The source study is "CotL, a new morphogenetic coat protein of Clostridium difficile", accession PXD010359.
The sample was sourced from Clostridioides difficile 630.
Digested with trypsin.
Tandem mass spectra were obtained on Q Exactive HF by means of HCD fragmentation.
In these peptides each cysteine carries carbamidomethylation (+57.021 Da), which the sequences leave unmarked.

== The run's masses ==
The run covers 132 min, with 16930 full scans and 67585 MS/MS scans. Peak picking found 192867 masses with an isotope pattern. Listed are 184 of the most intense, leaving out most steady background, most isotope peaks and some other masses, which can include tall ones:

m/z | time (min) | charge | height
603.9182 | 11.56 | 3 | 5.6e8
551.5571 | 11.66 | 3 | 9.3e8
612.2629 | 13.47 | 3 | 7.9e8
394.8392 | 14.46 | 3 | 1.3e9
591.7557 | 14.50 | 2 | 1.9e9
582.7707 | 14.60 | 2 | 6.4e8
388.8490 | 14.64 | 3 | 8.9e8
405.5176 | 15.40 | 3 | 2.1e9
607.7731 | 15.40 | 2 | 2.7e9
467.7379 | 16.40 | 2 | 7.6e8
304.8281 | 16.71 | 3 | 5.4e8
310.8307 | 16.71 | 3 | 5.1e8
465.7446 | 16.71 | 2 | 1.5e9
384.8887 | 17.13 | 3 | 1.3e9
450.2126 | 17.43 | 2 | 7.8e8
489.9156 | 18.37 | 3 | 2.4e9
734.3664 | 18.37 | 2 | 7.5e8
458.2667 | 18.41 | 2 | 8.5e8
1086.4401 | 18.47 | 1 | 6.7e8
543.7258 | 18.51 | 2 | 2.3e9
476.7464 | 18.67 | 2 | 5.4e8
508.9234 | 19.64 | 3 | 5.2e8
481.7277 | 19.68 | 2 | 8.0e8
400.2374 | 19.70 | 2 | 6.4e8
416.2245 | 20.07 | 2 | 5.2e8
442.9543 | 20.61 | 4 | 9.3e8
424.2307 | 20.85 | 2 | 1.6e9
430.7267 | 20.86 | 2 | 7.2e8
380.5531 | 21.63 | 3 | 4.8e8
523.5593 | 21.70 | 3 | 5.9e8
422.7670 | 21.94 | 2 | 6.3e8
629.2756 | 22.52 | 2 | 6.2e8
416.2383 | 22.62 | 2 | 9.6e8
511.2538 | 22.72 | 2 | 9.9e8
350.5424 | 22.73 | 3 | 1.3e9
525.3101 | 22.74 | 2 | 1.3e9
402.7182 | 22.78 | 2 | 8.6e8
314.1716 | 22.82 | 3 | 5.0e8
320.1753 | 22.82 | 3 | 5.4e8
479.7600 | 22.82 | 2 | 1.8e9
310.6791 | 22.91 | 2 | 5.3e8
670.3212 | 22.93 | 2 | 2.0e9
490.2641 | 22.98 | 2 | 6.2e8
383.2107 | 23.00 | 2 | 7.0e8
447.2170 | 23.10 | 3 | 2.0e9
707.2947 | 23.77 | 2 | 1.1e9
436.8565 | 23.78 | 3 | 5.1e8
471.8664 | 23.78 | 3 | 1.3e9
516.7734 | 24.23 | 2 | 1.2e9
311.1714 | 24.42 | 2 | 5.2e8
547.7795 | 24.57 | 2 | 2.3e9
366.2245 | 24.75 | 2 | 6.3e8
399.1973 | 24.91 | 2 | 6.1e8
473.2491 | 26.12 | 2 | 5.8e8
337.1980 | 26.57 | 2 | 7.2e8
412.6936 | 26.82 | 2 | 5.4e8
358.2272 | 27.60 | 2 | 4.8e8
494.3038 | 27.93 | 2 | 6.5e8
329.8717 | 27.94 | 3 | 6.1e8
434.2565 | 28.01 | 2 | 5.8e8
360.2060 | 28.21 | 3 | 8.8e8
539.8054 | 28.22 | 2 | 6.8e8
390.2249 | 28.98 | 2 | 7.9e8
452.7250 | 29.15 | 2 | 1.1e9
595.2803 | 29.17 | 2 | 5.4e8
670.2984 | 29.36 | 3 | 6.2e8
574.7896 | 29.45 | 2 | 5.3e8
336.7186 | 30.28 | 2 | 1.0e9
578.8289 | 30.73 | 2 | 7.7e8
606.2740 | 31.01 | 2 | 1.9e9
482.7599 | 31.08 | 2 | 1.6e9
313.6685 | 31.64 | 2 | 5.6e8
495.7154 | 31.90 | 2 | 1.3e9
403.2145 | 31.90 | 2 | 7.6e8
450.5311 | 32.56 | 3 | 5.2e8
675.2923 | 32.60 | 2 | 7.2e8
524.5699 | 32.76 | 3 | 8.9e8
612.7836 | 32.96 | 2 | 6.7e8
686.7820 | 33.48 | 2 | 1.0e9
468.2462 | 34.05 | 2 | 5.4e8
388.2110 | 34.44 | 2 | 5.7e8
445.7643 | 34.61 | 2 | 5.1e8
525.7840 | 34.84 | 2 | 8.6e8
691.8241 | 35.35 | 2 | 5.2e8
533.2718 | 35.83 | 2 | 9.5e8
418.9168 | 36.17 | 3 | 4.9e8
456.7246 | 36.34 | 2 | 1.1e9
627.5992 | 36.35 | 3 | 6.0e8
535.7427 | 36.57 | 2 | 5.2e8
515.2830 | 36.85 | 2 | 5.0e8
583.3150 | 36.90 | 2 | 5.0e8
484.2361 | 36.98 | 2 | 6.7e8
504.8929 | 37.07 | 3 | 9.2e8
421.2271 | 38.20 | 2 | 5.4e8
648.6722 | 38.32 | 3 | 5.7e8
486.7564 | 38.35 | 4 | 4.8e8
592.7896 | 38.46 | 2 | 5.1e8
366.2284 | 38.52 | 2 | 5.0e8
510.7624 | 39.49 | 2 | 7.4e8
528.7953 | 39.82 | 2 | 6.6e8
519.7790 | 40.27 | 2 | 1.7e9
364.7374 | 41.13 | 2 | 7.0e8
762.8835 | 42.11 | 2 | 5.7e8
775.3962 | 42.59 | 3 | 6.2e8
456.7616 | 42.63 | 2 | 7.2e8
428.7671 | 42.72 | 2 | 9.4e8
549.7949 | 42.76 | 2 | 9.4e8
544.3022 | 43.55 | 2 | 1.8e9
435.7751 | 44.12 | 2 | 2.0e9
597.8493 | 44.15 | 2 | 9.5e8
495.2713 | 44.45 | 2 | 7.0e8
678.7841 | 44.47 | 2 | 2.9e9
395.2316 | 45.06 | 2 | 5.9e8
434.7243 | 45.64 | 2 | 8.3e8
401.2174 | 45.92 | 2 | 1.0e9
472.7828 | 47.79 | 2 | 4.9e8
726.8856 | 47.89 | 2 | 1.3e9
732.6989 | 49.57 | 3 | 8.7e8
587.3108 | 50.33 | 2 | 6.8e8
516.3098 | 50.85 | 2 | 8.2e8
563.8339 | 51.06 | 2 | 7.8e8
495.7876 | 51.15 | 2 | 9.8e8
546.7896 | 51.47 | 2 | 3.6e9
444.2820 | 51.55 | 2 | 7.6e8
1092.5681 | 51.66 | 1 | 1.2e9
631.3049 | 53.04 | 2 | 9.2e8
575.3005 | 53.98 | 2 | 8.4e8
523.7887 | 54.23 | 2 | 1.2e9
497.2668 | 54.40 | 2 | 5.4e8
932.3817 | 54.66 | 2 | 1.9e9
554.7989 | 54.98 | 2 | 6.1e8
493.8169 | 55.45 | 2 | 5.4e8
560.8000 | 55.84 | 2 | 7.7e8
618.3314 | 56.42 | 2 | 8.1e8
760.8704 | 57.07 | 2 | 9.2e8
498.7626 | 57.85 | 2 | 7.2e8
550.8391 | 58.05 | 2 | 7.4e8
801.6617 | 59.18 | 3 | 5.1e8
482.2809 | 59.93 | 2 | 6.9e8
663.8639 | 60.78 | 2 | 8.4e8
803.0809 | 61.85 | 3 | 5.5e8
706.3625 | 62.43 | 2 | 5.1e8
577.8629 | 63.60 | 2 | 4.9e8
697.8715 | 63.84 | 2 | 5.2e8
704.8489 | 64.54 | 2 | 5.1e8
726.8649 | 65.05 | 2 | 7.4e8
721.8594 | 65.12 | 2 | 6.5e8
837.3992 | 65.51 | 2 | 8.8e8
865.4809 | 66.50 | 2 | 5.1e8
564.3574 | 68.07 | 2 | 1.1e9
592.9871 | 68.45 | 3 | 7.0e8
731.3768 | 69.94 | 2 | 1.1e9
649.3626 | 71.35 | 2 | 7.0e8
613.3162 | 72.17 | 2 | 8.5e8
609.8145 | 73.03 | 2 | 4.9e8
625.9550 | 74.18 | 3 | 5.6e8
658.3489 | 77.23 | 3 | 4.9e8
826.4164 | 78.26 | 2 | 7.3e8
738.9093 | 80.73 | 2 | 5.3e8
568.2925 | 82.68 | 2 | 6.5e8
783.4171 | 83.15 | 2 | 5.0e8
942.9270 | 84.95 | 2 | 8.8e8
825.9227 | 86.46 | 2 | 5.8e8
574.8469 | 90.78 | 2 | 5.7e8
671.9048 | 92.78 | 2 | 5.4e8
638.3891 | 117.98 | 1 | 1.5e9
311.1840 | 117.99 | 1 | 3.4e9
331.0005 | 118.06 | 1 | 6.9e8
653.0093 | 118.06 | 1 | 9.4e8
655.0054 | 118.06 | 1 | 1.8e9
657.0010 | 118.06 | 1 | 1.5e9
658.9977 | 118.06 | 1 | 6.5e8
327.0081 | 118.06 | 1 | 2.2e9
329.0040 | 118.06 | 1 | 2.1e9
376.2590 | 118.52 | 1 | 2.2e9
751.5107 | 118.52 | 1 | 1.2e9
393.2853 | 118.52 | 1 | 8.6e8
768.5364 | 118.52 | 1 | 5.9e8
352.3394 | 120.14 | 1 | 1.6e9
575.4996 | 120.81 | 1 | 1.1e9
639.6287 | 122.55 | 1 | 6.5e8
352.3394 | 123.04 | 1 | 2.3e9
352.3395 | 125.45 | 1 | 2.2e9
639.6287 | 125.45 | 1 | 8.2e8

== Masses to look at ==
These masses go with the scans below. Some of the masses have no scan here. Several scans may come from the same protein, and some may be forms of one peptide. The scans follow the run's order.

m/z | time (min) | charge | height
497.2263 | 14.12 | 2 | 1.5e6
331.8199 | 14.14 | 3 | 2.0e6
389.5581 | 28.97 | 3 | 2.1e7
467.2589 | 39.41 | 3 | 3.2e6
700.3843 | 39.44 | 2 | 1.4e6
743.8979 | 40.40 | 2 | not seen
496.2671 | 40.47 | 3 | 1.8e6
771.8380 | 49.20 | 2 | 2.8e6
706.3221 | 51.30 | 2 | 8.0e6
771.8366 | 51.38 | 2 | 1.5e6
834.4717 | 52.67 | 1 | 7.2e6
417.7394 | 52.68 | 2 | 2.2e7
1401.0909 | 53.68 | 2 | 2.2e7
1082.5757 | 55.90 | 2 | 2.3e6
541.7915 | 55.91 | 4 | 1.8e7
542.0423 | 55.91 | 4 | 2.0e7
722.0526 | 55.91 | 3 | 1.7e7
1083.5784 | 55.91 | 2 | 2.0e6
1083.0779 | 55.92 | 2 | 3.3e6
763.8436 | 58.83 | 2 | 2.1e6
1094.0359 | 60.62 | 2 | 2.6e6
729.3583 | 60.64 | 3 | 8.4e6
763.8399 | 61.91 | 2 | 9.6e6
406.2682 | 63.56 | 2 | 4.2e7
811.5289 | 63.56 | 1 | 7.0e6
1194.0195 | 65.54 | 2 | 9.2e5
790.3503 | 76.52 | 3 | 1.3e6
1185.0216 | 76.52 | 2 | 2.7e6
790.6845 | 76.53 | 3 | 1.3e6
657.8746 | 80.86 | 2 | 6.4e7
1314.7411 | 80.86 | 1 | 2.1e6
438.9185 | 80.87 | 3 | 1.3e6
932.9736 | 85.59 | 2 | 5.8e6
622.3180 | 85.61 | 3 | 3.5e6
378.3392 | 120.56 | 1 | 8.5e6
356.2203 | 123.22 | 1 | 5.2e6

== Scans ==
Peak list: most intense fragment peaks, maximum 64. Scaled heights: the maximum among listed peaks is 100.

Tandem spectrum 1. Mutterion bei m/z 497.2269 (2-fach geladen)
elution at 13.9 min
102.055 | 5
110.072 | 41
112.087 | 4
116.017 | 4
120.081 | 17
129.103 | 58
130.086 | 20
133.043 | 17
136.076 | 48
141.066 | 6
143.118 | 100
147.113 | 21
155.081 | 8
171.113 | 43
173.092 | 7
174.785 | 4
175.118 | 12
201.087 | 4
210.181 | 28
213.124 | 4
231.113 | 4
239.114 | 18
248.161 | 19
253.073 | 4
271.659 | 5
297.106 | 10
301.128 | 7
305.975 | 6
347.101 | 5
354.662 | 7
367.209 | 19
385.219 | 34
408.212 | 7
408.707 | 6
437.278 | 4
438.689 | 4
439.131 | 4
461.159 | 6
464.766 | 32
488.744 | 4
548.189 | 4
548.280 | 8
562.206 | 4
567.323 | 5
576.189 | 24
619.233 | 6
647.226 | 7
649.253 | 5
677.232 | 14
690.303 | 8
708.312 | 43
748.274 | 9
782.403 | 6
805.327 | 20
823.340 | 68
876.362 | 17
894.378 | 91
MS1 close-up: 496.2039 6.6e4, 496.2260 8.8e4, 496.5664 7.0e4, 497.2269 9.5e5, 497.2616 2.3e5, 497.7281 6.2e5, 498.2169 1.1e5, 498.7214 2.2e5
Fragment ions: 147.113 (y1 +K); 248.161 (y2 +T); 385.219 (y3 +H); 548.280 (y4 +Y); 708.312 (y5 +C); 354.662 (y5++); 823.340 (y6 +D); 894.378 (y7 +A); 171.113 (b2 +VA); 129.103 (y1-H2O); 130.086 (y1-NH3); 367.209 (y3-H2O); 690.303 (y5-H2O); 805.327 (y6-H2O); 876.362 (y7-H2O); 438.689 (y7-H2O++); 143.118 (a2); 239.114 (int(HT)); 301.128 (int(YH)); 347.101 (int(ADC)); 439.131 (int(DCY)); 461.159 (int(CYH)); 562.206 (int(CYHT)); 576.189 (int(DCYH)); 110.072 (imm. H); 133.043 (imm. C(cam)); 136.076 (imm. Y)
Top candidate: VADCYHTK
Reliability: near certain
From: Carbon monoxide dehydrogenase (cooS1, Q189R4)

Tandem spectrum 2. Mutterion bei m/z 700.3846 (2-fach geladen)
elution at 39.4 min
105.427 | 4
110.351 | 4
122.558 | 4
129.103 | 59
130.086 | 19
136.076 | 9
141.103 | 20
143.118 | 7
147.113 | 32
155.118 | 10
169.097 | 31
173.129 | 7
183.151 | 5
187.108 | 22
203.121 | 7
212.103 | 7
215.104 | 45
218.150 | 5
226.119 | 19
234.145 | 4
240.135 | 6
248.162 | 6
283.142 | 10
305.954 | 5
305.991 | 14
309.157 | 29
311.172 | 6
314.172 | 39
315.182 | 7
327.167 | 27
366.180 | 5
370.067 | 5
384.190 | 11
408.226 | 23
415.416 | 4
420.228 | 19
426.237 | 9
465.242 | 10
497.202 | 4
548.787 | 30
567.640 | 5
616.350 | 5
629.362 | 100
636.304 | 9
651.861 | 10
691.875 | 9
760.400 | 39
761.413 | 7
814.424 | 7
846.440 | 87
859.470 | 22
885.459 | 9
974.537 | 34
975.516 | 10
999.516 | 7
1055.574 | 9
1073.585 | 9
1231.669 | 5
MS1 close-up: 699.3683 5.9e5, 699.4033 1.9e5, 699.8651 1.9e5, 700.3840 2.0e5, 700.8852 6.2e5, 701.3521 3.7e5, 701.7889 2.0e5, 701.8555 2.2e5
Fragment ions: 147.113 (y1 +K); 420.228 (y3 +CL); 636.304 (y5 +TD); 846.440 (y7 +PL); 974.537 (y8 +K); 1231.669 (y11 +GTV); 651.861 (y12++ +A); 169.097 (b2 +PA); 226.119 (b3 +G); 327.167 (b4 +T); 426.237 (b5 +V); 129.103 (y1-H2O); 130.086 (y1-NH3); 309.157 (b4-H2O); 408.226 (b5-H2O); 141.103 (a2); 691.875 (precursor-NH3++)
Top candidate: PAGTVKPLTDCLK
Reliability: near certain
From: Carbon monoxide dehydrogenase (cooS1, Q189R4)

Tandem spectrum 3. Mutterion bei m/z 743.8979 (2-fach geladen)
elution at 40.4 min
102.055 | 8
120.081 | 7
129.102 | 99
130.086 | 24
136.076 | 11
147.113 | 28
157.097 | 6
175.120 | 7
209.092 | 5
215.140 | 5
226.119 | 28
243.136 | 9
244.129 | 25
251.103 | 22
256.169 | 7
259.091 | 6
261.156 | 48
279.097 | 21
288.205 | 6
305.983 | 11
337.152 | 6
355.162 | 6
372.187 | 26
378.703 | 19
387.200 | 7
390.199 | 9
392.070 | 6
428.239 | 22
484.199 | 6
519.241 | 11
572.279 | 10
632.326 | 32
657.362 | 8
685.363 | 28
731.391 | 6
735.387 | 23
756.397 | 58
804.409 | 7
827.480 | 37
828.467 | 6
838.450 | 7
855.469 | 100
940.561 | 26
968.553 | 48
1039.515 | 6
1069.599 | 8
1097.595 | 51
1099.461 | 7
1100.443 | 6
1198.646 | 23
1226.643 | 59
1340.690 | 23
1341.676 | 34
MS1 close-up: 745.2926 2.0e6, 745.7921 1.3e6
Fragment ions: 147.113 (y1 +K); 261.156 (y2 +N); 390.199 (y3 +E); 519.241 (y4 +E); 632.326 (y5 +L); 731.391 (y6 +V); 387.200 (b3 +RTE); 572.279 (b5 +AN); 685.363 (b6 +L); 756.397 (b7 +A); 378.703 (b7++); 855.469 (b8 +V); 428.239 (b8++); 968.553 (b9 +L); 1097.595 (b10 +E); 1226.643 (b11 +E); 1340.690 (b12 +N); 129.102 (y1-H2O); 130.086 (y1-NH3); 244.129 (y2-NH3); 372.187 (y3-H2O); 838.450 (b8-NH3); 940.561 (a9); 1069.599 (a10); 1198.646 (a11); 735.387 (precursor-NH3++); 215.140 (int(LE-CO)); 243.136 (int(LE)); 259.091 (int(EE)); 102.055 (imm. E)
Top candidate: RTEANLAVLEENK
Reliability: near certain
From: Carbon monoxide dehydrogenase (cooS1, Q189R4)

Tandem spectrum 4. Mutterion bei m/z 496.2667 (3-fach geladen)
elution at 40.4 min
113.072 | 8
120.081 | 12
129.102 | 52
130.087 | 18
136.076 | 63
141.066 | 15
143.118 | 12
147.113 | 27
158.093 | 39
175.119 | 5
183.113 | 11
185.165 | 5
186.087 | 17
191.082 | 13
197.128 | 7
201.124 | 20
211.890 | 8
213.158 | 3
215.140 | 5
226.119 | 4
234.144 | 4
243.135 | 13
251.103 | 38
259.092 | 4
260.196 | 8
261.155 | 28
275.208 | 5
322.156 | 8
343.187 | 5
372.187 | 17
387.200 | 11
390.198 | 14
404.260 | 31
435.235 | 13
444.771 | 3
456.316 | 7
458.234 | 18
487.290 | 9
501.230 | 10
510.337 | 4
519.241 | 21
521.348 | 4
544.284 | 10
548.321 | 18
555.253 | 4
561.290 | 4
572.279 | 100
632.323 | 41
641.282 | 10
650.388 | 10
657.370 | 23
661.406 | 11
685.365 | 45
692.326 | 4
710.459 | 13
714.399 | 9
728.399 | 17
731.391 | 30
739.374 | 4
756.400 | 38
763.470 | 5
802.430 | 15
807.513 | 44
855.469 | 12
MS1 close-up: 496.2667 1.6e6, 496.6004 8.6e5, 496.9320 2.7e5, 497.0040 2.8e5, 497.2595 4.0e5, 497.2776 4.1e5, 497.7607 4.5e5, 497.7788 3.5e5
Same neutral mass as scan 3, in a different charge state and at about the same time. Recurring here: scan 3's b7, b8, y1, y2, y3, y4, y5 and y6.
Fragment ions: 147.113 (y1 +K); 261.155 (y2 +N); 390.198 (y3 +E); 519.241 (y4 +E); 632.323 (y5 +L); 731.391 (y6 +V); 802.430 (y7 +A); 387.200 (b3 +RTE); 458.234 (b4 +A); 572.279 (b5 +N); 685.365 (b6 +L); 343.187 (b6++); 756.400 (b7 +A); 855.469 (b8 +V); 129.102 (y1-H2O); 130.087 (y1-NH3); 372.187 (y3-H2O); 501.230 (y4-H2O); 555.253 (b5-NH3); 739.374 (b7-NH3); 544.284 (a5); 657.370 (a6); 158.093 (int(AN-CO)); 185.165 (int(VL-CO)); 186.087 (int(AN)); 213.158 (int(VL)); 215.140 (int(LE-CO)); 243.135 (int(LE)); 259.092 (int(EE))
Top candidate: RTEANLAVLEENK
Reliability: near certain
From: Carbon monoxide dehydrogenase (cooS1, Q189R4)

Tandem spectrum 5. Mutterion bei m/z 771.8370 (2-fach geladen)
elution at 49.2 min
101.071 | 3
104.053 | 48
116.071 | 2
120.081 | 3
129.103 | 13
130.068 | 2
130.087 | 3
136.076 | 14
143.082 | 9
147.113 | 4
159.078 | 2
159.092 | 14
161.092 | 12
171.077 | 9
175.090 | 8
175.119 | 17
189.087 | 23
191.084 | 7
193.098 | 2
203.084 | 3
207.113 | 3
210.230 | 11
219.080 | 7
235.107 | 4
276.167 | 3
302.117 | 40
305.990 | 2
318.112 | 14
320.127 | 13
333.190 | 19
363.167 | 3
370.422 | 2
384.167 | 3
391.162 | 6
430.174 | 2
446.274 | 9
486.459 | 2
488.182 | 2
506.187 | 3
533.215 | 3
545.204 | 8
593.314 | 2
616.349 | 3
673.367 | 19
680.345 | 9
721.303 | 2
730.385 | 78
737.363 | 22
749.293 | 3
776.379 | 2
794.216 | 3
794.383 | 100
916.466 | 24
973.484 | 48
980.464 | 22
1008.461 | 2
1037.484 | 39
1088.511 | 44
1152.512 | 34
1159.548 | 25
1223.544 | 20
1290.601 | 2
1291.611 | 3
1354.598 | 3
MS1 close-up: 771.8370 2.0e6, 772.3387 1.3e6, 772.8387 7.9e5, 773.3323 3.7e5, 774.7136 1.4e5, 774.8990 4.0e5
Fragment ions: 175.119 (y1 +R); 276.167 (y2 +T); 333.190 (y3 +G); 446.274 (y4 +I); 593.314 (y5 +M(+15.99)); 680.345 (y6 +S); 737.363 (y7 +G); 794.383 (y8 +G); 980.464 (y9 +W); 1037.484 (y10 +G); 1152.512 (y11 +D); 1223.544 (y12 +A); 1354.598 (y13 +M); 189.087 (b2 +TS); 320.127 (b3 +M); 391.162 (b4 +A); 506.187 (b5 +D); 749.293 (b7 +GW); 673.367 (y7-CH4SO); 730.385 (y8-CH4SO); 776.379 (y8-H2O); 916.466 (y9-CH4SO); 973.484 (y10-CH4SO); 1088.511 (y11-CH4SO); 1159.548 (y12-CH4SO); 171.077 (b2-H2O); 302.117 (b3-H2O); 488.182 (b5-H2O); 545.204 (b6-H2O); 161.092 (a2); 721.303 (a7); 159.078 (int(GT)); 175.090 (int(MA-CO)); 191.084 (int(SM-CO)); 203.084 (int(MA)); 219.080 (int(SM)); 318.112 (int(MAD)); 430.174 (int(ADGW)); 104.053 (imm. M); 159.092 (imm. W)
Top candidate: TSMADGWGGSM(+15.99)IGTR
Reliability: near certain
From: Carbon monoxide dehydrogenase (cooS1, Q189R4)

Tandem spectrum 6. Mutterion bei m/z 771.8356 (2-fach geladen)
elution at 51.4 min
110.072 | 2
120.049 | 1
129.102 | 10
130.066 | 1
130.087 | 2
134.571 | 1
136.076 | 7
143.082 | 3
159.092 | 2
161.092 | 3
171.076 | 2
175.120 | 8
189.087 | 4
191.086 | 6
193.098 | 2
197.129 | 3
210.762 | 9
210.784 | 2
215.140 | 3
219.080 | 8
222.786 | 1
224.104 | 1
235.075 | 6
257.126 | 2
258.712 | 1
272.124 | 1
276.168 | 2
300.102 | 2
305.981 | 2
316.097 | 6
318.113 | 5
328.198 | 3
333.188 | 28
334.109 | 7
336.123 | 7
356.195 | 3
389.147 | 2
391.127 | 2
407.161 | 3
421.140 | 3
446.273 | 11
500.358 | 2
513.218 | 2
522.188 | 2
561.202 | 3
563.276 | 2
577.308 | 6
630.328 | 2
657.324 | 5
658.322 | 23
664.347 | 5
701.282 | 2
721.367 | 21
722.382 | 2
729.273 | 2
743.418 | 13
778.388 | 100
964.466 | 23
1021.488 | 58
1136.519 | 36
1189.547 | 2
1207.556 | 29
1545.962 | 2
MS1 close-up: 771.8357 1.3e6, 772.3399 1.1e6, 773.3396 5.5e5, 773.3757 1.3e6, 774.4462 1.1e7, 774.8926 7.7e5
The same precursor as scan 5, but 2 min later. A modification may sit on another residue here, which would move the fragments between the two sites. Shared peaks include that scan's b2, y1, y2, y3 and y4.
Fragment ions: 175.120 (y1 +R); 276.168 (y2 +T); 333.188 (y3 +G); 446.273 (y4 +I); 577.308 (y5 +M); 664.347 (y6 +S); 721.367 (y7 +G); 778.388 (y8 +G); 964.466 (y9 +W); 1021.488 (y10 +G); 1136.519 (y11 +D); 1207.556 (y12 +A); 189.087 (b2 +TS); 336.123 (b3 +M(+15.99)); 407.161 (b4 +A); 522.188 (b5 +D); 1189.547 (y12-H2O); 171.076 (b2-H2O); 272.124 (b3-CH4SO); 318.113 (b3-H2O); 389.147 (b4-H2O); 561.202 (b6-H2O); 161.092 (a2); 191.086 (int(M(+15.99)A-CO)); 219.080 (int(M(+15.99)A)); 235.075 (int(SM(+15.99))); 334.109 (int(M(+15.99)AD)); 391.127 (int(M(+15.99)ADG)); 421.140 (int(SM(+15.99)AD)); 159.092 (imm. W)
Top candidate: TSM(+15.99)ADGWGGSMIGTR
Reliability: near certain
From: Carbon monoxide dehydrogenase (cooS1, Q189R4)

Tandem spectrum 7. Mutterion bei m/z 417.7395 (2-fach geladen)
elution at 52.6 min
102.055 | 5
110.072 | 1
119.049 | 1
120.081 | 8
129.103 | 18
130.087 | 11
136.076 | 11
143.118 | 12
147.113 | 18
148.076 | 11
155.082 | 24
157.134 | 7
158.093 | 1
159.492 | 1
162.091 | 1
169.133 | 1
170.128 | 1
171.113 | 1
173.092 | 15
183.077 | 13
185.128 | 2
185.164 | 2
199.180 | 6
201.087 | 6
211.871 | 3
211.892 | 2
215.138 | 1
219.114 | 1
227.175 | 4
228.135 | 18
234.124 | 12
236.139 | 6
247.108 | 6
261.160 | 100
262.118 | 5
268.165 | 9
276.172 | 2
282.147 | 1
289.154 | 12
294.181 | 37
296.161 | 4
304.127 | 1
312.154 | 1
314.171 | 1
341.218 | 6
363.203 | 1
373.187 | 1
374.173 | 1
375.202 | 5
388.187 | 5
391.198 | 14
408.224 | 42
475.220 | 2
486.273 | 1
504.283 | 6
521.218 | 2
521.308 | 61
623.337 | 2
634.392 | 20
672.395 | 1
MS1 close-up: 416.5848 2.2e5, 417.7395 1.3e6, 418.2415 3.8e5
Fragment ions: 147.113 (y1 +K); 294.181 (y2 +F); 408.224 (y3 +N); 521.308 (y4 +L); 261.160 (y4++); 634.392 (y5 +I); 201.087 (b2 +EA); 314.171 (b3 +I); 129.103 (y1-H2O); 130.087 (y1-NH3); 276.172 (y2-H2O); 391.198 (y3-NH3); 504.283 (y4-NH3); 183.077 (b2-H2O); 296.161 (b3-H2O); 102.055 (a1); 173.092 (a2); 157.134 (int(AI-CO)); 185.128 (int(AI)); 199.180 (int(IL-CO)); 227.175 (int(IL)); 228.135 (int(LN)); 234.124 (int(NF-CO)); 262.118 (int(NF)); 341.218 (int(ILN)); 375.202 (int(LNF)); 120.081 (imm. F)
Top candidate: EAILNFK
Reliability: near certain
From: Carbon monoxide dehydrogenase (cooS1, Q189R4)

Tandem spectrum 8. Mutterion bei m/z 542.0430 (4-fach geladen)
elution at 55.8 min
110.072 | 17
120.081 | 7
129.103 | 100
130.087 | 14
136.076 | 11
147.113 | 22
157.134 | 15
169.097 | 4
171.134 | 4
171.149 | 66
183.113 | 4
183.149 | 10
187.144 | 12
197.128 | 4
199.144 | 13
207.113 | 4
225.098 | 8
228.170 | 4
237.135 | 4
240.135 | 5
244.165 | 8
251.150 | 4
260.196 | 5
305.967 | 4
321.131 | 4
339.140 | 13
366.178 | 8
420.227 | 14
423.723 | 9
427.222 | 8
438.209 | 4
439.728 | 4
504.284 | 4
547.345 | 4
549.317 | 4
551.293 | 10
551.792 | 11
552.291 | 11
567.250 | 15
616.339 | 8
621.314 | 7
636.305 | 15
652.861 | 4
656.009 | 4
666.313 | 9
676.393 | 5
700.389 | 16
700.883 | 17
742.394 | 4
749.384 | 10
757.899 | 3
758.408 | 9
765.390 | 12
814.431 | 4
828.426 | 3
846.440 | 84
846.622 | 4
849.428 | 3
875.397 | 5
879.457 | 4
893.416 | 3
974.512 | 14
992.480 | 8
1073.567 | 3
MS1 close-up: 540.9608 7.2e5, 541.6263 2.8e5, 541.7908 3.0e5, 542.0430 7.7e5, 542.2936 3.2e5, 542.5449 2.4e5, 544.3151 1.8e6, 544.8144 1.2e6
Fragment ions: 147.113 (y1 +K); 260.196 (y2 +L); 420.227 (y3 +C); 636.305 (y5 +TD); 749.384 (y6 +L); 846.440 (y7 +P); 423.723 (y7++); 616.339 (y11++); 700.389 (y13++ +PA); 757.899 (y14++ +D); 656.009 (y18+++); 199.144 (b2 +VV); 765.390 (b7); 129.103 (y1-H2O); 130.087 (y1-NH3); 828.426 (y7-H2O); 171.149 (a2); 169.097 (int(PA)); 225.098 (int(SH)); 228.170 (int(VK)); 251.150 (int(HI)); 321.131 (int(NSH-H2O)); 339.140 (int(NSH)); 366.178 (int(HID)); 427.222 (int(PLTD)); 438.209 (int(VNSH)); 110.072 (imm. H)
Top candidate: VVNSHIDPAGTVKPLTDCLK with an M+1 precursor
Reliability: near certain
From: Carbon monoxide dehydrogenase (cooS1, Q189R4)

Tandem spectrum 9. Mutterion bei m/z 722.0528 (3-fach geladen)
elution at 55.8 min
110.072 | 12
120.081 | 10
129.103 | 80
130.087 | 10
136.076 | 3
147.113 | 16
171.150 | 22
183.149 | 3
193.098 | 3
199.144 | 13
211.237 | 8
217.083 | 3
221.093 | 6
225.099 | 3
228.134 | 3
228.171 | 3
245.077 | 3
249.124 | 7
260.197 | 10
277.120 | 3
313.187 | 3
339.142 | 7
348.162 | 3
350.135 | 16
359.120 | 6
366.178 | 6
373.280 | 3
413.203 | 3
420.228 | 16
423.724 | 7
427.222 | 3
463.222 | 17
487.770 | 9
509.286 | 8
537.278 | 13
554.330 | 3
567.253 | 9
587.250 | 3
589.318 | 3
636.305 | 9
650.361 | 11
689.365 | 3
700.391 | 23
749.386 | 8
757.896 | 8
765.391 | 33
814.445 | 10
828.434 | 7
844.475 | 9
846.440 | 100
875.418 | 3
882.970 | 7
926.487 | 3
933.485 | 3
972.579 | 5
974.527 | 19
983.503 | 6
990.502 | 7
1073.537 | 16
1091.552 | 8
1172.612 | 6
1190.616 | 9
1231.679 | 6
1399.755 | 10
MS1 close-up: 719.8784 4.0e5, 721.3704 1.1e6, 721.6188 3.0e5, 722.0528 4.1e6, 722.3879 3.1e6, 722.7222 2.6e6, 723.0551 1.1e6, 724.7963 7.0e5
Relative to scan 2, the neutral mass is about 764.38 Da heavier. The peaks in common include scan 2's y1, y3, y5, y7, y8 and y11. Shifted by that mass: that scan's b2 to 933.485 (b9 here), b3 to 990.502 (b10 here), b4 to 1091.552 (b11 here), b5 to 1190.616 (b12 here).
Fragment ions: 147.113 (y1 +K); 260.197 (y2 +L); 420.228 (y3 +C); 636.305 (y5 +TD); 749.386 (y6 +L); 846.440 (y7 +P); 423.724 (y7++); 974.527 (y8 +K); 487.770 (y8++); 1231.679 (y11 +GTV); 1399.755 (y13 +PA); 700.391 (y13++); 757.896 (y14++ +D); 814.445 (y15++ +I); 882.970 (y16++ +H); 926.487 (y17++ +S); 983.503 (y18++ +N); 199.144 (b2 +VV); 313.187 (b3 +N); 537.278 (b5 +SH); 650.361 (b6 +I); 765.391 (b7 +D); 933.485 (b9 +PA); 990.502 (b10 +G); 1091.552 (b11 +T); 1190.616 (b12 +V); 129.103 (y1-H2O); 130.087 (y1-NH3); 828.434 (y7-H2O); 1073.537 (b11-H2O); 1172.612 (b12-H2O); 171.150 (a2); 509.286 (a5); 217.083 (int(TD)); 225.099 (int(SH)); 228.171 (int(VK)); 339.142 (int(NSH)); 366.178 (int(HID)); 427.222 (int(PLTD)); 554.330 (int(PAGTVK)); 587.250 (int(PLTDC)); 110.072 (imm. H)
Top candidate: VVNSHIDPAGTVKPLTDCLK
Reliability: near certain
From: Carbon monoxide dehydrogenase (cooS1, Q189R4)

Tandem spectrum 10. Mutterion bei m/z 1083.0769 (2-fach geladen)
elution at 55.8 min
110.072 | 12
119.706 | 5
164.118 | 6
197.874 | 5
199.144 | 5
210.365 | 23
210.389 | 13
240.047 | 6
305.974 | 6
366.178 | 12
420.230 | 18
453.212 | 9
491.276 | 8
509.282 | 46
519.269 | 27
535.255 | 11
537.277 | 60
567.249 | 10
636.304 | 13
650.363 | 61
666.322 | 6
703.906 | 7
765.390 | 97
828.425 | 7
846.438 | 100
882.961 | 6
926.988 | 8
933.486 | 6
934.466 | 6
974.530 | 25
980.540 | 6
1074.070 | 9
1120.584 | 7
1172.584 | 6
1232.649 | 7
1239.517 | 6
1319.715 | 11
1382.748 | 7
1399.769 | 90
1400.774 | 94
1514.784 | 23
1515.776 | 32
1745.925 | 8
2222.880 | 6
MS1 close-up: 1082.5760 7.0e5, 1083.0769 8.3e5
Fragment ions: 420.230 (y3 +CLK); 535.255 (y4 +D); 636.304 (y5 +T); 846.438 (y7 +PL); 974.530 (y8 +K); 1399.769 (y13); 1514.784 (y14 +D); 882.961 (y16++ +HI); 199.144 (b2 +VV); 537.277 (b5 +NSH); 650.363 (b6 +I); 765.390 (b7 +D); 933.486 (b9 +PA); 828.425 (y7-H2O); 1382.748 (y13-NH3); 519.269 (b5-H2O); 1172.584 (b12-H2O); 509.282 (a5); 1074.070 (precursor-NH3++); 366.178 (int(HID)); 453.212 (int(SHID)); 110.072 (imm. H); 1400.774 (y13 13C); 1515.776 (y14 13C)
Top candidate: VVNSHIDPAGTVKPLTDCLK with an M+1 precursor
Reliability: near certain
From: Carbon monoxide dehydrogenase (cooS1, Q189R4)

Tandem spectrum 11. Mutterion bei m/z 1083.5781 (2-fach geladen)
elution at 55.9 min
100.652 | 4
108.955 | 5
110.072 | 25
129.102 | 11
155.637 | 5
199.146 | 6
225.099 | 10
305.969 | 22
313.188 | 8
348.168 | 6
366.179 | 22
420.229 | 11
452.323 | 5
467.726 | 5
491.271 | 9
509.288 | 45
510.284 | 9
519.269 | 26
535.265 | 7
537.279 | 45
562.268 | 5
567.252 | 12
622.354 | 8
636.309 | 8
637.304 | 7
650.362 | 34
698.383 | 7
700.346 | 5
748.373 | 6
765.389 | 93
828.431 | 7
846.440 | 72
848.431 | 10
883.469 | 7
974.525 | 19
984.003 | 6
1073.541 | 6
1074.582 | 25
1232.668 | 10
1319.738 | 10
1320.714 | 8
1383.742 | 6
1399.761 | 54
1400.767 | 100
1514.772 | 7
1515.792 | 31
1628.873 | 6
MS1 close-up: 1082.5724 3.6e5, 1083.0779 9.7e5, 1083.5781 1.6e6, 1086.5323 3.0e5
Fragment ions: 420.229 (y3 +CLK); 636.309 (y5 +TD); 846.440 (y7 +PL); 974.525 (y8 +K); 1399.761 (y13); 1514.772 (y14 +D); 199.146 (b2 +VV); 313.188 (b3 +N); 537.279 (b5 +SH); 650.362 (b6 +I); 765.389 (b7 +D); 129.102 (y1-H2O); 828.431 (y7-H2O); 519.269 (b5-H2O); 748.373 (b7-NH3); 1073.541 (b11-H2O); 225.099 (int(SH)); 366.179 (int(HID)); 110.072 (imm. H); 1400.767 (y13 13C)
Top candidate: VVNSHIDPAGTVKPLTDCLK with an M+2 precursor
Reliability: near certain
From: Carbon monoxide dehydrogenase (cooS1, Q189R4)

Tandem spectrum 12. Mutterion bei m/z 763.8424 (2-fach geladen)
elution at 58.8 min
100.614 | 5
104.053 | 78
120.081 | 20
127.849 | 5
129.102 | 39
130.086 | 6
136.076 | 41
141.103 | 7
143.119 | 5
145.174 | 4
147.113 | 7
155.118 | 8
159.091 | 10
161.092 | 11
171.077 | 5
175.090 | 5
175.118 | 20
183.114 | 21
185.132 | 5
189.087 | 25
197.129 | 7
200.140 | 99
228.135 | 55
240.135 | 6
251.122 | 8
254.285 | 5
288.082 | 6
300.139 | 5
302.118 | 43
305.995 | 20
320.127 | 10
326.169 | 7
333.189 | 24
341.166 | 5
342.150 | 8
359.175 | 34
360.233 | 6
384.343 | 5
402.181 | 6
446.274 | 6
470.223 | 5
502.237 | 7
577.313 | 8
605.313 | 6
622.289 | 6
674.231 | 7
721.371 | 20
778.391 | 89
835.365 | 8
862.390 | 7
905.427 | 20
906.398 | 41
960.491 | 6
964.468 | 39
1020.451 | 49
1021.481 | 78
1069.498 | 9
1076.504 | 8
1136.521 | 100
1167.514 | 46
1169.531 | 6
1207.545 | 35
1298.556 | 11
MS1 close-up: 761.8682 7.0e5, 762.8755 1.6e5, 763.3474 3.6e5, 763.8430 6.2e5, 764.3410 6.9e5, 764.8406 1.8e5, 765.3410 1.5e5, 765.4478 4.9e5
Compared with scan 6, the neutral mass is about 15.99 Da lighter. The peaks in common include scan 6's y4, y5, y7, y8, y9, y10, y11 and y12.
Fragment ions: 175.118 (y1 +R); 333.189 (y3 +GT); 446.274 (y4 +I); 577.313 (y5 +M); 721.371 (y7 +GS); 778.391 (y8 +G); 964.468 (y9 +W); 1021.481 (y10 +G); 1136.521 (y11 +D); 1207.545 (y12 +A); 189.087 (b2 +TS); 320.127 (b3 +M); 502.237 (y10-H2O++); 171.077 (b2-H2O); 302.118 (b3-H2O); 161.092 (a2); 104.053 (imm. M); 159.091 (imm. W)
Top candidate: TSMADGWGGSMIGTR
Reliability: near certain
From: Carbon monoxide dehydrogenase (cooS1, Q189R4)

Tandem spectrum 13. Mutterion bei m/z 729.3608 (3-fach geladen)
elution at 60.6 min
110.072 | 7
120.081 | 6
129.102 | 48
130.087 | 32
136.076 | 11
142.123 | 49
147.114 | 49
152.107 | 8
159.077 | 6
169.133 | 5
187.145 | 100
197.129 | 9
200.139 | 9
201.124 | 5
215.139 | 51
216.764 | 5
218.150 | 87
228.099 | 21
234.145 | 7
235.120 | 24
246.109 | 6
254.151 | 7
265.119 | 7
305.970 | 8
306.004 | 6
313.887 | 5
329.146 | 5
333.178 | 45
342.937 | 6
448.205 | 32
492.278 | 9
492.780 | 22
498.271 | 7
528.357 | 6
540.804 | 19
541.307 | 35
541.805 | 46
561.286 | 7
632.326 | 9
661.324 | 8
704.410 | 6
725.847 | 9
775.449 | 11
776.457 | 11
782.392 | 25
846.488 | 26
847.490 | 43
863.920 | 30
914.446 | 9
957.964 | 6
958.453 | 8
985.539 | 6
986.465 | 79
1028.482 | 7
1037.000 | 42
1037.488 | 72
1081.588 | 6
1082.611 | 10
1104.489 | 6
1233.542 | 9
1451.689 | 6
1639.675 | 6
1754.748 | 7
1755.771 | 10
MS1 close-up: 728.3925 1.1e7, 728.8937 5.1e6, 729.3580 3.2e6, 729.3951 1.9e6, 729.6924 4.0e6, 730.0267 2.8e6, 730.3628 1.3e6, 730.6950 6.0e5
Fragment ions: 147.114 (y1 +K); 218.150 (y2 +A); 333.178 (y3 +D); 448.205 (y4 +D); 561.286 (y5 +L); 632.326 (y6 +A); 661.324 (y11++); 725.847 (y12++ +E); 782.392 (y13++ +I); 863.920 (y14++ +Y); 914.446 (y15++ +T); 957.964 (y16++ +S); 986.465 (y17++ +G); 1037.000 (y18++ +T); 215.139 (b2 +IT); 129.102 (y1-H2O); 130.087 (y1-NH3); 200.139 (y2-H2O); 201.124 (y2-NH3); 1028.482 (y18-NH3++); 197.129 (b2-H2O); 254.151 (b3-H2O); 187.145 (a2); 159.077 (int(TG)); 228.099 (int(TGS-H2O)); 246.109 (int(TGS)); 265.119 (int(TY)); 329.146 (int(EQA)); 120.081 (imm. F); 136.076 (imm. Y)
Top candidate: ITGSTYIEFREEQALDDAK
Reliability: near certain
From: Carbon monoxide dehydrogenase (cooS1, Q189R4)

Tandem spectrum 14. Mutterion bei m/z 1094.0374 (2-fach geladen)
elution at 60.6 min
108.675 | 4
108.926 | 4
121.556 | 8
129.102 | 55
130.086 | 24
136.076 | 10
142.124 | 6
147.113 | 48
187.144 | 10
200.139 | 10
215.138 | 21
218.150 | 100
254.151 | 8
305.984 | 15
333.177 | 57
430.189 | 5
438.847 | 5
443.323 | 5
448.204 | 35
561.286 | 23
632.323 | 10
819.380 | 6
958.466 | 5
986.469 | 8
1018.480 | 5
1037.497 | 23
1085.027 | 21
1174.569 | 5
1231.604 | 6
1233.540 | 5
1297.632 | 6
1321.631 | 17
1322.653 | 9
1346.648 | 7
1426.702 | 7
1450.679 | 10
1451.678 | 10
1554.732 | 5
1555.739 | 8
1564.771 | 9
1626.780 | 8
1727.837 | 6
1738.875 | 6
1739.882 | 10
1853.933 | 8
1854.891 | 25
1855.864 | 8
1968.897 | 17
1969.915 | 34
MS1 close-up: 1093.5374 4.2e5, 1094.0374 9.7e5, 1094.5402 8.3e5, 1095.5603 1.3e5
Fragment ions: 147.113 (y1 +K); 218.150 (y2 +A); 333.177 (y3 +D); 448.204 (y4 +D); 561.286 (y5 +L); 632.323 (y6 +A); 1018.480 (y9 +EEQ); 1174.569 (y10 +R); 1321.631 (y11 +F); 1450.679 (y12 +E); 986.469 (y17++); 215.138 (b2 +IT); 1297.632 (b11); 1426.702 (b12 +E); 1554.732 (b13 +Q); 1738.875 (b15 +AL); 1968.897 (b17 +DD); 129.102 (y1-H2O); 130.086 (y1-NH3); 200.139 (y2-H2O); 430.189 (y4-H2O); 254.151 (b3-H2O); 187.144 (a2); 1085.027 (precursor-NH3++); 136.076 (imm. Y); 1451.678 (y12 13C); 1555.739 (b13 13C); 1739.882 (b15 13C); 1969.915 (b17 13C)
Top candidate: ITGSTYIEFREEQALDDAK with an M+1 precursor
Reliability: near certain
From: Carbon monoxide dehydrogenase (cooS1, Q189R4)

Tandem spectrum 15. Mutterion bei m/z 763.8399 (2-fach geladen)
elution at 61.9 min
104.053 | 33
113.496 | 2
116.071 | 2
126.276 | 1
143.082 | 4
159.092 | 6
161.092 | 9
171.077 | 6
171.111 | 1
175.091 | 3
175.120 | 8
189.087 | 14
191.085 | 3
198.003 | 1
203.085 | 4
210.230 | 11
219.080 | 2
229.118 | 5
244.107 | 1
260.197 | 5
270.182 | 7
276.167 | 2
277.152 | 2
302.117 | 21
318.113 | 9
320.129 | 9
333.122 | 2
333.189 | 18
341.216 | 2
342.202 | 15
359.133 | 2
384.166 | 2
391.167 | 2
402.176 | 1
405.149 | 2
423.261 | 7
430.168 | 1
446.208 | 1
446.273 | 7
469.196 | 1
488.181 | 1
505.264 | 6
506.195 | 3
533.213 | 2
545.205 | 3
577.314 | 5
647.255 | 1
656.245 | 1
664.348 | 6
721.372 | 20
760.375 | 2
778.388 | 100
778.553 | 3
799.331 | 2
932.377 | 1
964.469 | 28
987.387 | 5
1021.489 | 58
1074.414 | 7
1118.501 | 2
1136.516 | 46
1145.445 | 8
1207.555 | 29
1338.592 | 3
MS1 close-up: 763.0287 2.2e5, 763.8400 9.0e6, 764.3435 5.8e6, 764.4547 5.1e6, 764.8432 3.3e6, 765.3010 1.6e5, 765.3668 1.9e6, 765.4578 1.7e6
The same precursor as scan 12, but 3 min later. Recurring here: that scan's y4, y5, y7, y8, y9, y10, y11 and y12.
Fragment ions: 175.120 (y1 +R); 276.167 (y2 +T); 333.189 (y3 +G); 446.273 (y4 +I); 577.314 (y5 +M); 664.348 (y6 +S); 721.372 (y7 +G); 778.388 (y8 +G); 964.469 (y9 +W); 1021.489 (y10 +G); 1136.516 (y11 +D); 1207.555 (y12 +A); 1338.592 (y13 +M); 189.087 (b2 +TS); 320.129 (b3 +M); 391.167 (b4 +A); 506.195 (b5 +D); 760.375 (y8-H2O); 1118.501 (y11-H2O); 171.077 (b2-H2O); 302.117 (b3-H2O); 488.181 (b5-H2O); 545.205 (b6-H2O); 161.092 (a2); 171.111 (int(IG)); 175.091 (int(MA-CO)); 191.085 (int(SM-CO)); 203.085 (int(MA)); 219.080 (int(SM)); 244.107 (int(GW)); 318.113 (int(MAD)); 333.122 (int(GGSM)); 359.133 (int(DGW)); 104.053 (imm. M); 159.092 (imm. W)
Top candidate: TSMADGWGGSMIGTR
Reliability: near certain
From: Carbon monoxide dehydrogenase (cooS1, Q189R4)

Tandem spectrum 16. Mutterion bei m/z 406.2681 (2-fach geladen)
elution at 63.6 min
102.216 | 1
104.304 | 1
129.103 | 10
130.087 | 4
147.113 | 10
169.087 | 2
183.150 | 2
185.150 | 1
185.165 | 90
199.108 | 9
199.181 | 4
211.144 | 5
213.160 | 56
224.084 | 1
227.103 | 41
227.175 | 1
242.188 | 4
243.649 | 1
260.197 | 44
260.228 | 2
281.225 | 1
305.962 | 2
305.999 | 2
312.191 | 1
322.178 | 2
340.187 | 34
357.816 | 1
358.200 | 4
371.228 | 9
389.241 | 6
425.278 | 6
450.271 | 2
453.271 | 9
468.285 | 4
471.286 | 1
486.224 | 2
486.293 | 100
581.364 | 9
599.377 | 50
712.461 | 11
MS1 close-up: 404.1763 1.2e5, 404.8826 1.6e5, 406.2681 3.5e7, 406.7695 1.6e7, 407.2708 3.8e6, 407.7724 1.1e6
Fragment ions: 147.113 (y1 +K); 260.197 (y2 +L); 389.241 (y3 +E); 486.293 (y4 +P); 243.649 (y4++); 599.377 (y5 +I); 712.461 (y6 +L); 213.160 (b2 +VL); 129.103 (y1-H2O); 130.087 (y1-NH3); 242.188 (y2-H2O); 371.228 (y3-H2O); 468.285 (y4-H2O); 581.364 (y5-H2O); 185.165 (a2); 183.150 (int(IP-CO)); 199.108 (int(PE-CO)); 199.181 (int(LI-CO)); 211.144 (int(IP)); 227.103 (int(PE)); 227.175 (int(LI)); 322.178 (int(IPE-H2O)); 340.187 (int(IPE)); 453.271 (int(LIPE))
Top candidate: VLIPELK
Reliability: near certain
From: Carbon monoxide dehydrogenase (cooS1, Q189R4)

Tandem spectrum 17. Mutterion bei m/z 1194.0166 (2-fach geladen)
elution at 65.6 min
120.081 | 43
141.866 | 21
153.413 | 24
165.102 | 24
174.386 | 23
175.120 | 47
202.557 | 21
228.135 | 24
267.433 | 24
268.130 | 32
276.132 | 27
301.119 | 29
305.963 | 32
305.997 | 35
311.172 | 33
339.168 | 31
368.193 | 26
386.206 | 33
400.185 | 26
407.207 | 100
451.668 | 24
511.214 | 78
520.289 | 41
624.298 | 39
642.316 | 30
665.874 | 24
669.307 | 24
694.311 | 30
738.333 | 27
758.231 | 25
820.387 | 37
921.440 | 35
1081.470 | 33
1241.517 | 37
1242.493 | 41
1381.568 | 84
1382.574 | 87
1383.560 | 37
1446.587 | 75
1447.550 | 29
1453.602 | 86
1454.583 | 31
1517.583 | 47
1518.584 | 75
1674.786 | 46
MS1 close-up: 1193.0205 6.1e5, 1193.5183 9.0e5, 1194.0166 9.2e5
Fragment ions: 175.120 (y1 +R); 407.207 (y3 +TM); 520.289 (y4 +I); 820.387 (y7 +GNE); 921.440 (y8 +T); 1081.470 (y9 +C); 1241.517 (y10 +C); 642.316 (b7); 1381.568 (y12-CH4SO); 268.130 (b3-H2O); 339.168 (b4-H2O); 511.214 (b6-H2O); 624.298 (b7-H2O); 738.333 (b8-H2O); 1446.587 (b14-H2O); 1447.550 (b14-NH3); 228.135 (int(VGA)); 1382.574 (y12-CH4SO 13C)
Top candidate: EVGADGINLAGM(+15.99)CCTGNEITMR with an M+2 precursor
Reliability: very likely
From: Carbon monoxide dehydrogenase (cooS1, Q189R4)

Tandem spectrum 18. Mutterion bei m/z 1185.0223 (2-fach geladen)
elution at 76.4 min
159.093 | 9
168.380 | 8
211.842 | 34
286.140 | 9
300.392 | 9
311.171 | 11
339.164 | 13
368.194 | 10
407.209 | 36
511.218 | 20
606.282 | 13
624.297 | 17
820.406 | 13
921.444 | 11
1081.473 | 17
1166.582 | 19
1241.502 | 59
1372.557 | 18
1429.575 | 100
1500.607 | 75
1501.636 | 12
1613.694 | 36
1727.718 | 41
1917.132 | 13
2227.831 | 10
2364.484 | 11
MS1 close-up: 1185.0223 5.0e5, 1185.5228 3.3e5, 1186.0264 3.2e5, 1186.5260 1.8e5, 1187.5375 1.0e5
Fragment ions: 407.209 (y3 +TMR); 820.406 (y7); 921.444 (y8 +T); 1081.473 (y9 +C); 1241.502 (y10 +C); 1372.557 (y11 +M); 1429.575 (y12 +G); 1500.607 (y13 +A); 1613.694 (y14 +L); 1727.718 (y15 +N); 286.140 (b3 +EVG); 339.164 (b4-H2O); 511.218 (b6-H2O); 624.297 (b7-H2O)
Top candidate: EVGADGINLAGMCCTGNEITMR
Reliability: near certain
From: Carbon monoxide dehydrogenase (cooS1, Q189R4)

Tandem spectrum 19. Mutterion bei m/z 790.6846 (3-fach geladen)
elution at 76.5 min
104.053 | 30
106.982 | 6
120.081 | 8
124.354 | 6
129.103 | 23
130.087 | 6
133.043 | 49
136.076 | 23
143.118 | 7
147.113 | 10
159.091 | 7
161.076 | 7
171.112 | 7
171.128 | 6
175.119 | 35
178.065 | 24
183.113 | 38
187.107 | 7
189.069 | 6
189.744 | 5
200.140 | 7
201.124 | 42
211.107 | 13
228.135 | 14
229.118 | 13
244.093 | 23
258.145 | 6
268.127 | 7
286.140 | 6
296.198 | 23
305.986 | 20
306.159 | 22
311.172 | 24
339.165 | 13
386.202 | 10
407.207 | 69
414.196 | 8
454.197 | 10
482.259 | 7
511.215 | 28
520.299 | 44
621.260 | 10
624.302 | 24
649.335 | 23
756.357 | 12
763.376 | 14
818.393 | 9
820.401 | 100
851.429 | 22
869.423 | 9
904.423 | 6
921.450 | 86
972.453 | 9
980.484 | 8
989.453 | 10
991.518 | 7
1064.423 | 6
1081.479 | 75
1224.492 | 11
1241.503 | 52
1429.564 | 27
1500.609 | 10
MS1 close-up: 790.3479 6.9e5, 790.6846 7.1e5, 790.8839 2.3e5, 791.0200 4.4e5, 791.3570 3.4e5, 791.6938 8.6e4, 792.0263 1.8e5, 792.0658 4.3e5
Fragment ions: 175.119 (y1 +R); 306.159 (y2 +M); 407.207 (y3 +T); 520.299 (y4 +I); 649.335 (y5 +E); 763.376 (y6 +N); 820.401 (y7 +G); 921.450 (y8 +T); 1081.479 (y9 +C); 1241.503 (y10 +C); 621.260 (y10++); 1429.564 (y12 +GM); 1500.609 (y13 +A); 229.118 (b2 +EV); 286.140 (b3 +G); 756.357 (b8); 869.423 (b9 +L); 904.423 (y8-NH3); 1224.492 (y10-NH3); 211.107 (b2-H2O); 268.127 (b3-H2O); 339.165 (b4-H2O); 454.197 (b5-H2O); 511.215 (b6-H2O); 624.302 (b7-H2O); 851.429 (b9-H2O); 980.484 (b11-NH3); 201.124 (a2); 258.145 (a3); 143.118 (int(GI-CO)); 161.076 (int(GM-CO)); 171.112 (int(GI)); 189.069 (int(GM)); 200.140 (int(IN-CO)); 228.135 (int(IN)); 244.093 (int(NE)); 414.196 (int(GNEI)); 104.053 (imm. M); 133.043 (imm. C(cam))
Top candidate: EVGADGINLAGMCCTGNEITMR with an M+1 precursor
Reliability: near certain
From: Carbon monoxide dehydrogenase (cooS1, Q189R4)

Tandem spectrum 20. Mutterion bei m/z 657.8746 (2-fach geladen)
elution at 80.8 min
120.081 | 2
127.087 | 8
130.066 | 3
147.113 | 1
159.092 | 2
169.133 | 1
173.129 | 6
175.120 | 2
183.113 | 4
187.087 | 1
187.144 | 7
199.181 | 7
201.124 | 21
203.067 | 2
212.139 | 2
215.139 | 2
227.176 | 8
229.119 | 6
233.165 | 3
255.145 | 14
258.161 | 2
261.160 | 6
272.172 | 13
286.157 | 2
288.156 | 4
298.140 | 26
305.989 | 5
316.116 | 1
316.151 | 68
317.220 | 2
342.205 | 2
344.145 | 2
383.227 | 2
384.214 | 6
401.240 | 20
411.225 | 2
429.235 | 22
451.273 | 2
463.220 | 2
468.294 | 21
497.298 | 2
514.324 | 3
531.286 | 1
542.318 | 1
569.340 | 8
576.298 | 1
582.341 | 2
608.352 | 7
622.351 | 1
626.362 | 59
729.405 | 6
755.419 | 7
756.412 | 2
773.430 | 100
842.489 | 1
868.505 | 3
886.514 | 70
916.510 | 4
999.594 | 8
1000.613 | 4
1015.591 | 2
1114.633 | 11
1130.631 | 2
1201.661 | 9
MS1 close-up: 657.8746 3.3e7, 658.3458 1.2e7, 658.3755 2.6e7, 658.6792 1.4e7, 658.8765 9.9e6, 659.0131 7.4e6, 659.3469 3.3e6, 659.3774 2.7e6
Fragment ions: 175.120 (y1 +R); 272.172 (y2 +P); 468.294 (y4 +PV); 569.340 (y5 +T); 626.362 (y6 +G); 773.430 (y7 +F); 886.514 (y8 +L); 999.594 (y9 +I); 1114.633 (y10 +D); 1201.661 (y11 +S); 201.124 (b2 +LS); 316.151 (b3 +D); 429.235 (b4 +I); 542.318 (b5 +L); 255.145 (y2-NH3); 608.352 (y6-H2O); 755.419 (y7-H2O); 756.412 (y7-NH3); 868.505 (y8-H2O); 183.113 (b2-H2O); 298.140 (b3-H2O); 411.225 (b4-H2O); 173.129 (a2); 288.156 (a3); 401.240 (a4); 514.324 (a5); 199.181 (int(IL-CO)); 203.067 (int(SD)); 227.176 (int(IL)); 229.119 (int(DI)); 233.165 (int(LF-CO)); 261.160 (int(LF)); 342.205 (int(DIL)); 120.081 (imm. F)
Top candidate: LSDILFGTPVPR
Reliability: near certain
From: Carbon monoxide dehydrogenase (cooS1, Q189R4)

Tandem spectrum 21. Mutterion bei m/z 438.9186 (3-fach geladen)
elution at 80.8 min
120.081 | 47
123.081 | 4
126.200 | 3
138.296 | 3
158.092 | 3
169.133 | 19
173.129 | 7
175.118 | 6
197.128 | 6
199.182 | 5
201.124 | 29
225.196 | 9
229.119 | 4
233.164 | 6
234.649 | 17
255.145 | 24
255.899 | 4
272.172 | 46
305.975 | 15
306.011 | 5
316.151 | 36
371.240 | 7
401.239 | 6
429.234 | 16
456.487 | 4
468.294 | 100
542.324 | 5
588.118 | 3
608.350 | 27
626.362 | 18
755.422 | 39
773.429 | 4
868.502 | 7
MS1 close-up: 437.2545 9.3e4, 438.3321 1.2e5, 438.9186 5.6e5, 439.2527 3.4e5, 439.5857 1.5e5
Same neutral mass as scan 20, at another charge and at about the same time. The peaks in common include scan 20's b3, b4, b5, y1, y2, y4, y6 and y7.
Fragment ions: 175.118 (y1 +R); 272.172 (y2 +P); 371.240 (y3 +V); 468.294 (y4 +P); 234.649 (y4++); 626.362 (y6 +GT); 773.429 (y7 +F); 201.124 (b2 +LS); 316.151 (b3 +D); 429.234 (b4 +I); 542.324 (b5 +L); 158.092 (y1-NH3); 255.145 (y2-NH3); 608.350 (y6-H2O); 755.422 (y7-H2O); 868.502 (y8-H2O); 173.129 (a2); 401.239 (a4); 169.133 (int(PV-CO)); 197.128 (int(PV)); 229.119 (int(DI)); 120.081 (imm. F)
Top candidate: LSDILFGTPVPR
Reliability: near certain
From: Carbon monoxide dehydrogenase (cooS1, Q189R4)

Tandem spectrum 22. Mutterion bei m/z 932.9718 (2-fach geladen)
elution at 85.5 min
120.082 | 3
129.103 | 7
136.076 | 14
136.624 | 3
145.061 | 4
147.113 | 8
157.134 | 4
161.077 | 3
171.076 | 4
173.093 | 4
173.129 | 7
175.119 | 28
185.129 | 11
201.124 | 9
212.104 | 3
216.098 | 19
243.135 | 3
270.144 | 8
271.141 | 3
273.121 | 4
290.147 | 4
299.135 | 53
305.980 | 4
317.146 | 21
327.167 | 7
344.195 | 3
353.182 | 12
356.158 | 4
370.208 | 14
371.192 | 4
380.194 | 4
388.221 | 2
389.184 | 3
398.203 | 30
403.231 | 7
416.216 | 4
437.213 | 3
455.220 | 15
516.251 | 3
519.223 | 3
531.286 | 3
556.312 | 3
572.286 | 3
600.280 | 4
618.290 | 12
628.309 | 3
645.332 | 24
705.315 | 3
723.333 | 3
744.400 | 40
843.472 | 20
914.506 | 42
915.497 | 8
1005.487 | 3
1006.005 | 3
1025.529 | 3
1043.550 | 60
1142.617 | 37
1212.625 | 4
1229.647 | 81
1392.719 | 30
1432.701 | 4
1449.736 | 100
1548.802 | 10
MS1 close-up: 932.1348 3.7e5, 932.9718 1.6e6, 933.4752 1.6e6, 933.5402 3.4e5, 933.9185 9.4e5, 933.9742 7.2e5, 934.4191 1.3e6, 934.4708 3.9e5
Fragment ions: 175.119 (y1 +R); 290.147 (y2 +D); 403.231 (y3 +L); 531.286 (y4 +Q); 645.332 (y5 +N); 744.400 (y6 +V); 843.472 (y7 +V); 914.506 (y8 +A); 1043.550 (y9 +E); 1142.617 (y10 +V); 1229.647 (y11 +S); 1392.719 (y12 +Y); 1449.736 (y13 +G); 1548.802 (y14 +V); 145.061 (b2 +SG); 216.098 (b3 +A); 317.146 (b4 +T); 416.216 (b5 +V); 723.333 (b8 +GYS); 273.121 (y2-NH3); 628.309 (y5-NH3); 1212.625 (y11-NH3); 1432.701 (y13-NH3); 299.135 (b4-H2O); 398.203 (b5-H2O); 455.220 (b6-H2O); 618.290 (b7-H2O); 705.315 (b8-H2O); 388.221 (a5); 173.093 (int(AT)); 173.129 (int(TV-CO)); 201.124 (int(TV)); 136.076 (imm. Y)
Top candidate: SGATVGYSVEAVVNQLDR
Reliability: near certain
From: Carbon monoxide dehydrogenase (cooS1, Q189R4)

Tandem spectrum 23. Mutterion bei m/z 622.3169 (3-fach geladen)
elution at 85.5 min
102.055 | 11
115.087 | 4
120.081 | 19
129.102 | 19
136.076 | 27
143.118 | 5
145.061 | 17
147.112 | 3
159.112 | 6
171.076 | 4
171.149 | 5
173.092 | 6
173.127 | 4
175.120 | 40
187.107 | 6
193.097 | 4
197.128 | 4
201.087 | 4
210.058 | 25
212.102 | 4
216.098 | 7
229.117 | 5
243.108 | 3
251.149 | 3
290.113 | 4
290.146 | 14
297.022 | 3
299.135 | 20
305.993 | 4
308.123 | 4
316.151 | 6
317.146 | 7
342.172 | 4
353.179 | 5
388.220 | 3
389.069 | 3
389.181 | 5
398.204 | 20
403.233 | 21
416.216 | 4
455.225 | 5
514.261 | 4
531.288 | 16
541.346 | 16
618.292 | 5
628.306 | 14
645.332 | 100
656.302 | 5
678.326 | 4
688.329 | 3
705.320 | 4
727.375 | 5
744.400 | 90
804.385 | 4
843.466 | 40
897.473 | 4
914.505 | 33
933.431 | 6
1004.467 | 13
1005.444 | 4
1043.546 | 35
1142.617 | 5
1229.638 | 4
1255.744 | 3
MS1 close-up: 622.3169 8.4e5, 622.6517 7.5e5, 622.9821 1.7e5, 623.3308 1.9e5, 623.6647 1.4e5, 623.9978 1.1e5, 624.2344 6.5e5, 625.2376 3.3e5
The same neutral mass as scan 22, at another charge and at about the same time. Shared peaks include scan 22's y4, y5, y6, y7, y8, y9, y10 and y11.
Fragment ions: 175.120 (y1 +R); 290.146 (y2 +D); 403.233 (y3 +L); 531.288 (y4 +Q); 645.332 (y5 +N); 744.400 (y6 +V); 843.466 (y7 +V); 914.505 (y8 +A); 1043.546 (y9 +E); 1142.617 (y10 +V); 1229.638 (y11 +S); 145.061 (b2 +SG); 216.098 (b3 +A); 317.146 (b4 +T); 416.216 (b5 +V); 514.261 (y4-NH3); 628.306 (y5-NH3); 727.375 (y6-NH3); 897.473 (y8-NH3); 299.135 (b4-H2O); 398.204 (b5-H2O); 455.225 (b6-H2O); 618.292 (b7-H2O); 705.320 (b8-H2O); 804.385 (b9-H2O); 933.431 (b10-H2O); 1004.467 (b11-H2O); 388.220 (a5); 159.112 (int(SV-CO)); 173.092 (int(AT)); 187.107 (int(SV)); 201.087 (int(EA)); 229.117 (int(VE)); 243.108 (int(NQ)); 290.113 (int(GYS-H2O)); 308.123 (int(GYS)); 316.151 (int(SVE)); 102.055 (imm. E); 136.076 (imm. Y)
Top candidate: SGATVGYSVEAVVNQLDR
Reliability: near certain
From: Carbon monoxide dehydrogenase (cooS1, Q189R4)

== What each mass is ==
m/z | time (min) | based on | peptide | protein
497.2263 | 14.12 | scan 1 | VADCYHTK | cooS1
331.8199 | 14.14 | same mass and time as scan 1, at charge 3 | VADCYHTK | cooS1
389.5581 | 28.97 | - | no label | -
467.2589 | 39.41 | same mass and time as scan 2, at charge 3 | PAGTVKPLTDCLK | cooS1
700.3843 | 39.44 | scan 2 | PAGTVKPLTDCLK | cooS1
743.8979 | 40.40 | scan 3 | RTEANLAVLEENK | cooS1
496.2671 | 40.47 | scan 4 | RTEANLAVLEENK | cooS1
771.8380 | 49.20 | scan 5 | TSMADGWGGSM(+15.99)IGTR | cooS1
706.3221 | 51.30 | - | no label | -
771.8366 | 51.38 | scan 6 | TSM(+15.99)ADGWGGSMIGTR | cooS1
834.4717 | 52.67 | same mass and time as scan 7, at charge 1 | EAILNFK | cooS1
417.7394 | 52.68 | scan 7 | EAILNFK | cooS1
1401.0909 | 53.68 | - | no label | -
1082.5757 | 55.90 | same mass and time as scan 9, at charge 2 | VVNSHIDPAGTVKPLTDCLK | cooS1
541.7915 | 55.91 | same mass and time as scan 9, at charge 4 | VVNSHIDPAGTVKPLTDCLK | cooS1
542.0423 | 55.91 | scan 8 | VVNSHIDPAGTVKPLTDCLK with an M+1 precursor | cooS1
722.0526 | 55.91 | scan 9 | VVNSHIDPAGTVKPLTDCLK | cooS1
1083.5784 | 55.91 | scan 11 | VVNSHIDPAGTVKPLTDCLK with an M+2 precursor | cooS1
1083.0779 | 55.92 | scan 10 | VVNSHIDPAGTVKPLTDCLK with an M+1 precursor | cooS1
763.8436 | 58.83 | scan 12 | TSMADGWGGSMIGTR | cooS1
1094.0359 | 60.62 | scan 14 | ITGSTYIEFREEQALDDAK with an M+1 precursor | cooS1
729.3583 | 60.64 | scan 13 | ITGSTYIEFREEQALDDAK | cooS1
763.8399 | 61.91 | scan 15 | TSMADGWGGSMIGTR | cooS1
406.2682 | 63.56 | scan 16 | VLIPELK | cooS1
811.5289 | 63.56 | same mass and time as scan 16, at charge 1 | VLIPELK | cooS1
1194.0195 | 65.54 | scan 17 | EVGADGINLAGM(+15.99)CCTGNEITMR with an M+2 precursor | cooS1
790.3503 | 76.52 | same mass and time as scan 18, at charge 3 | EVGADGINLAGMCCTGNEITMR | cooS1
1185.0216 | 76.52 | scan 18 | EVGADGINLAGMCCTGNEITMR | cooS1
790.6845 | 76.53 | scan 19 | EVGADGINLAGMCCTGNEITMR with an M+1 precursor | cooS1
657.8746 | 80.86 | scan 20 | LSDILFGTPVPR | cooS1
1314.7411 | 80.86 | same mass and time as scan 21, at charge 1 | LSDILFGTPVPR | cooS1
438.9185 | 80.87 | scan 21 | LSDILFGTPVPR | cooS1
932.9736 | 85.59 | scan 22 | SGATVGYSVEAVVNQLDR | cooS1
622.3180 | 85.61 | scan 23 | SGATVGYSVEAVVNQLDR | cooS1
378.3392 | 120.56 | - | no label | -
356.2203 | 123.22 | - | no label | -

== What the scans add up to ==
- Scans 1, 2, 3, 4, 5, 6, 7, 8, 9, 10, 11, 12, 13, 14, 15, 16, 17, 18, 19, 20, 21, 22 and 23: 11 peptides of Carbon monoxide dehydrogenase (cooS1, Q189R4). These scans cover residues 208-247, 278-299, 337-344, 354-372, 377-383 and 390-434 of its 639 residues.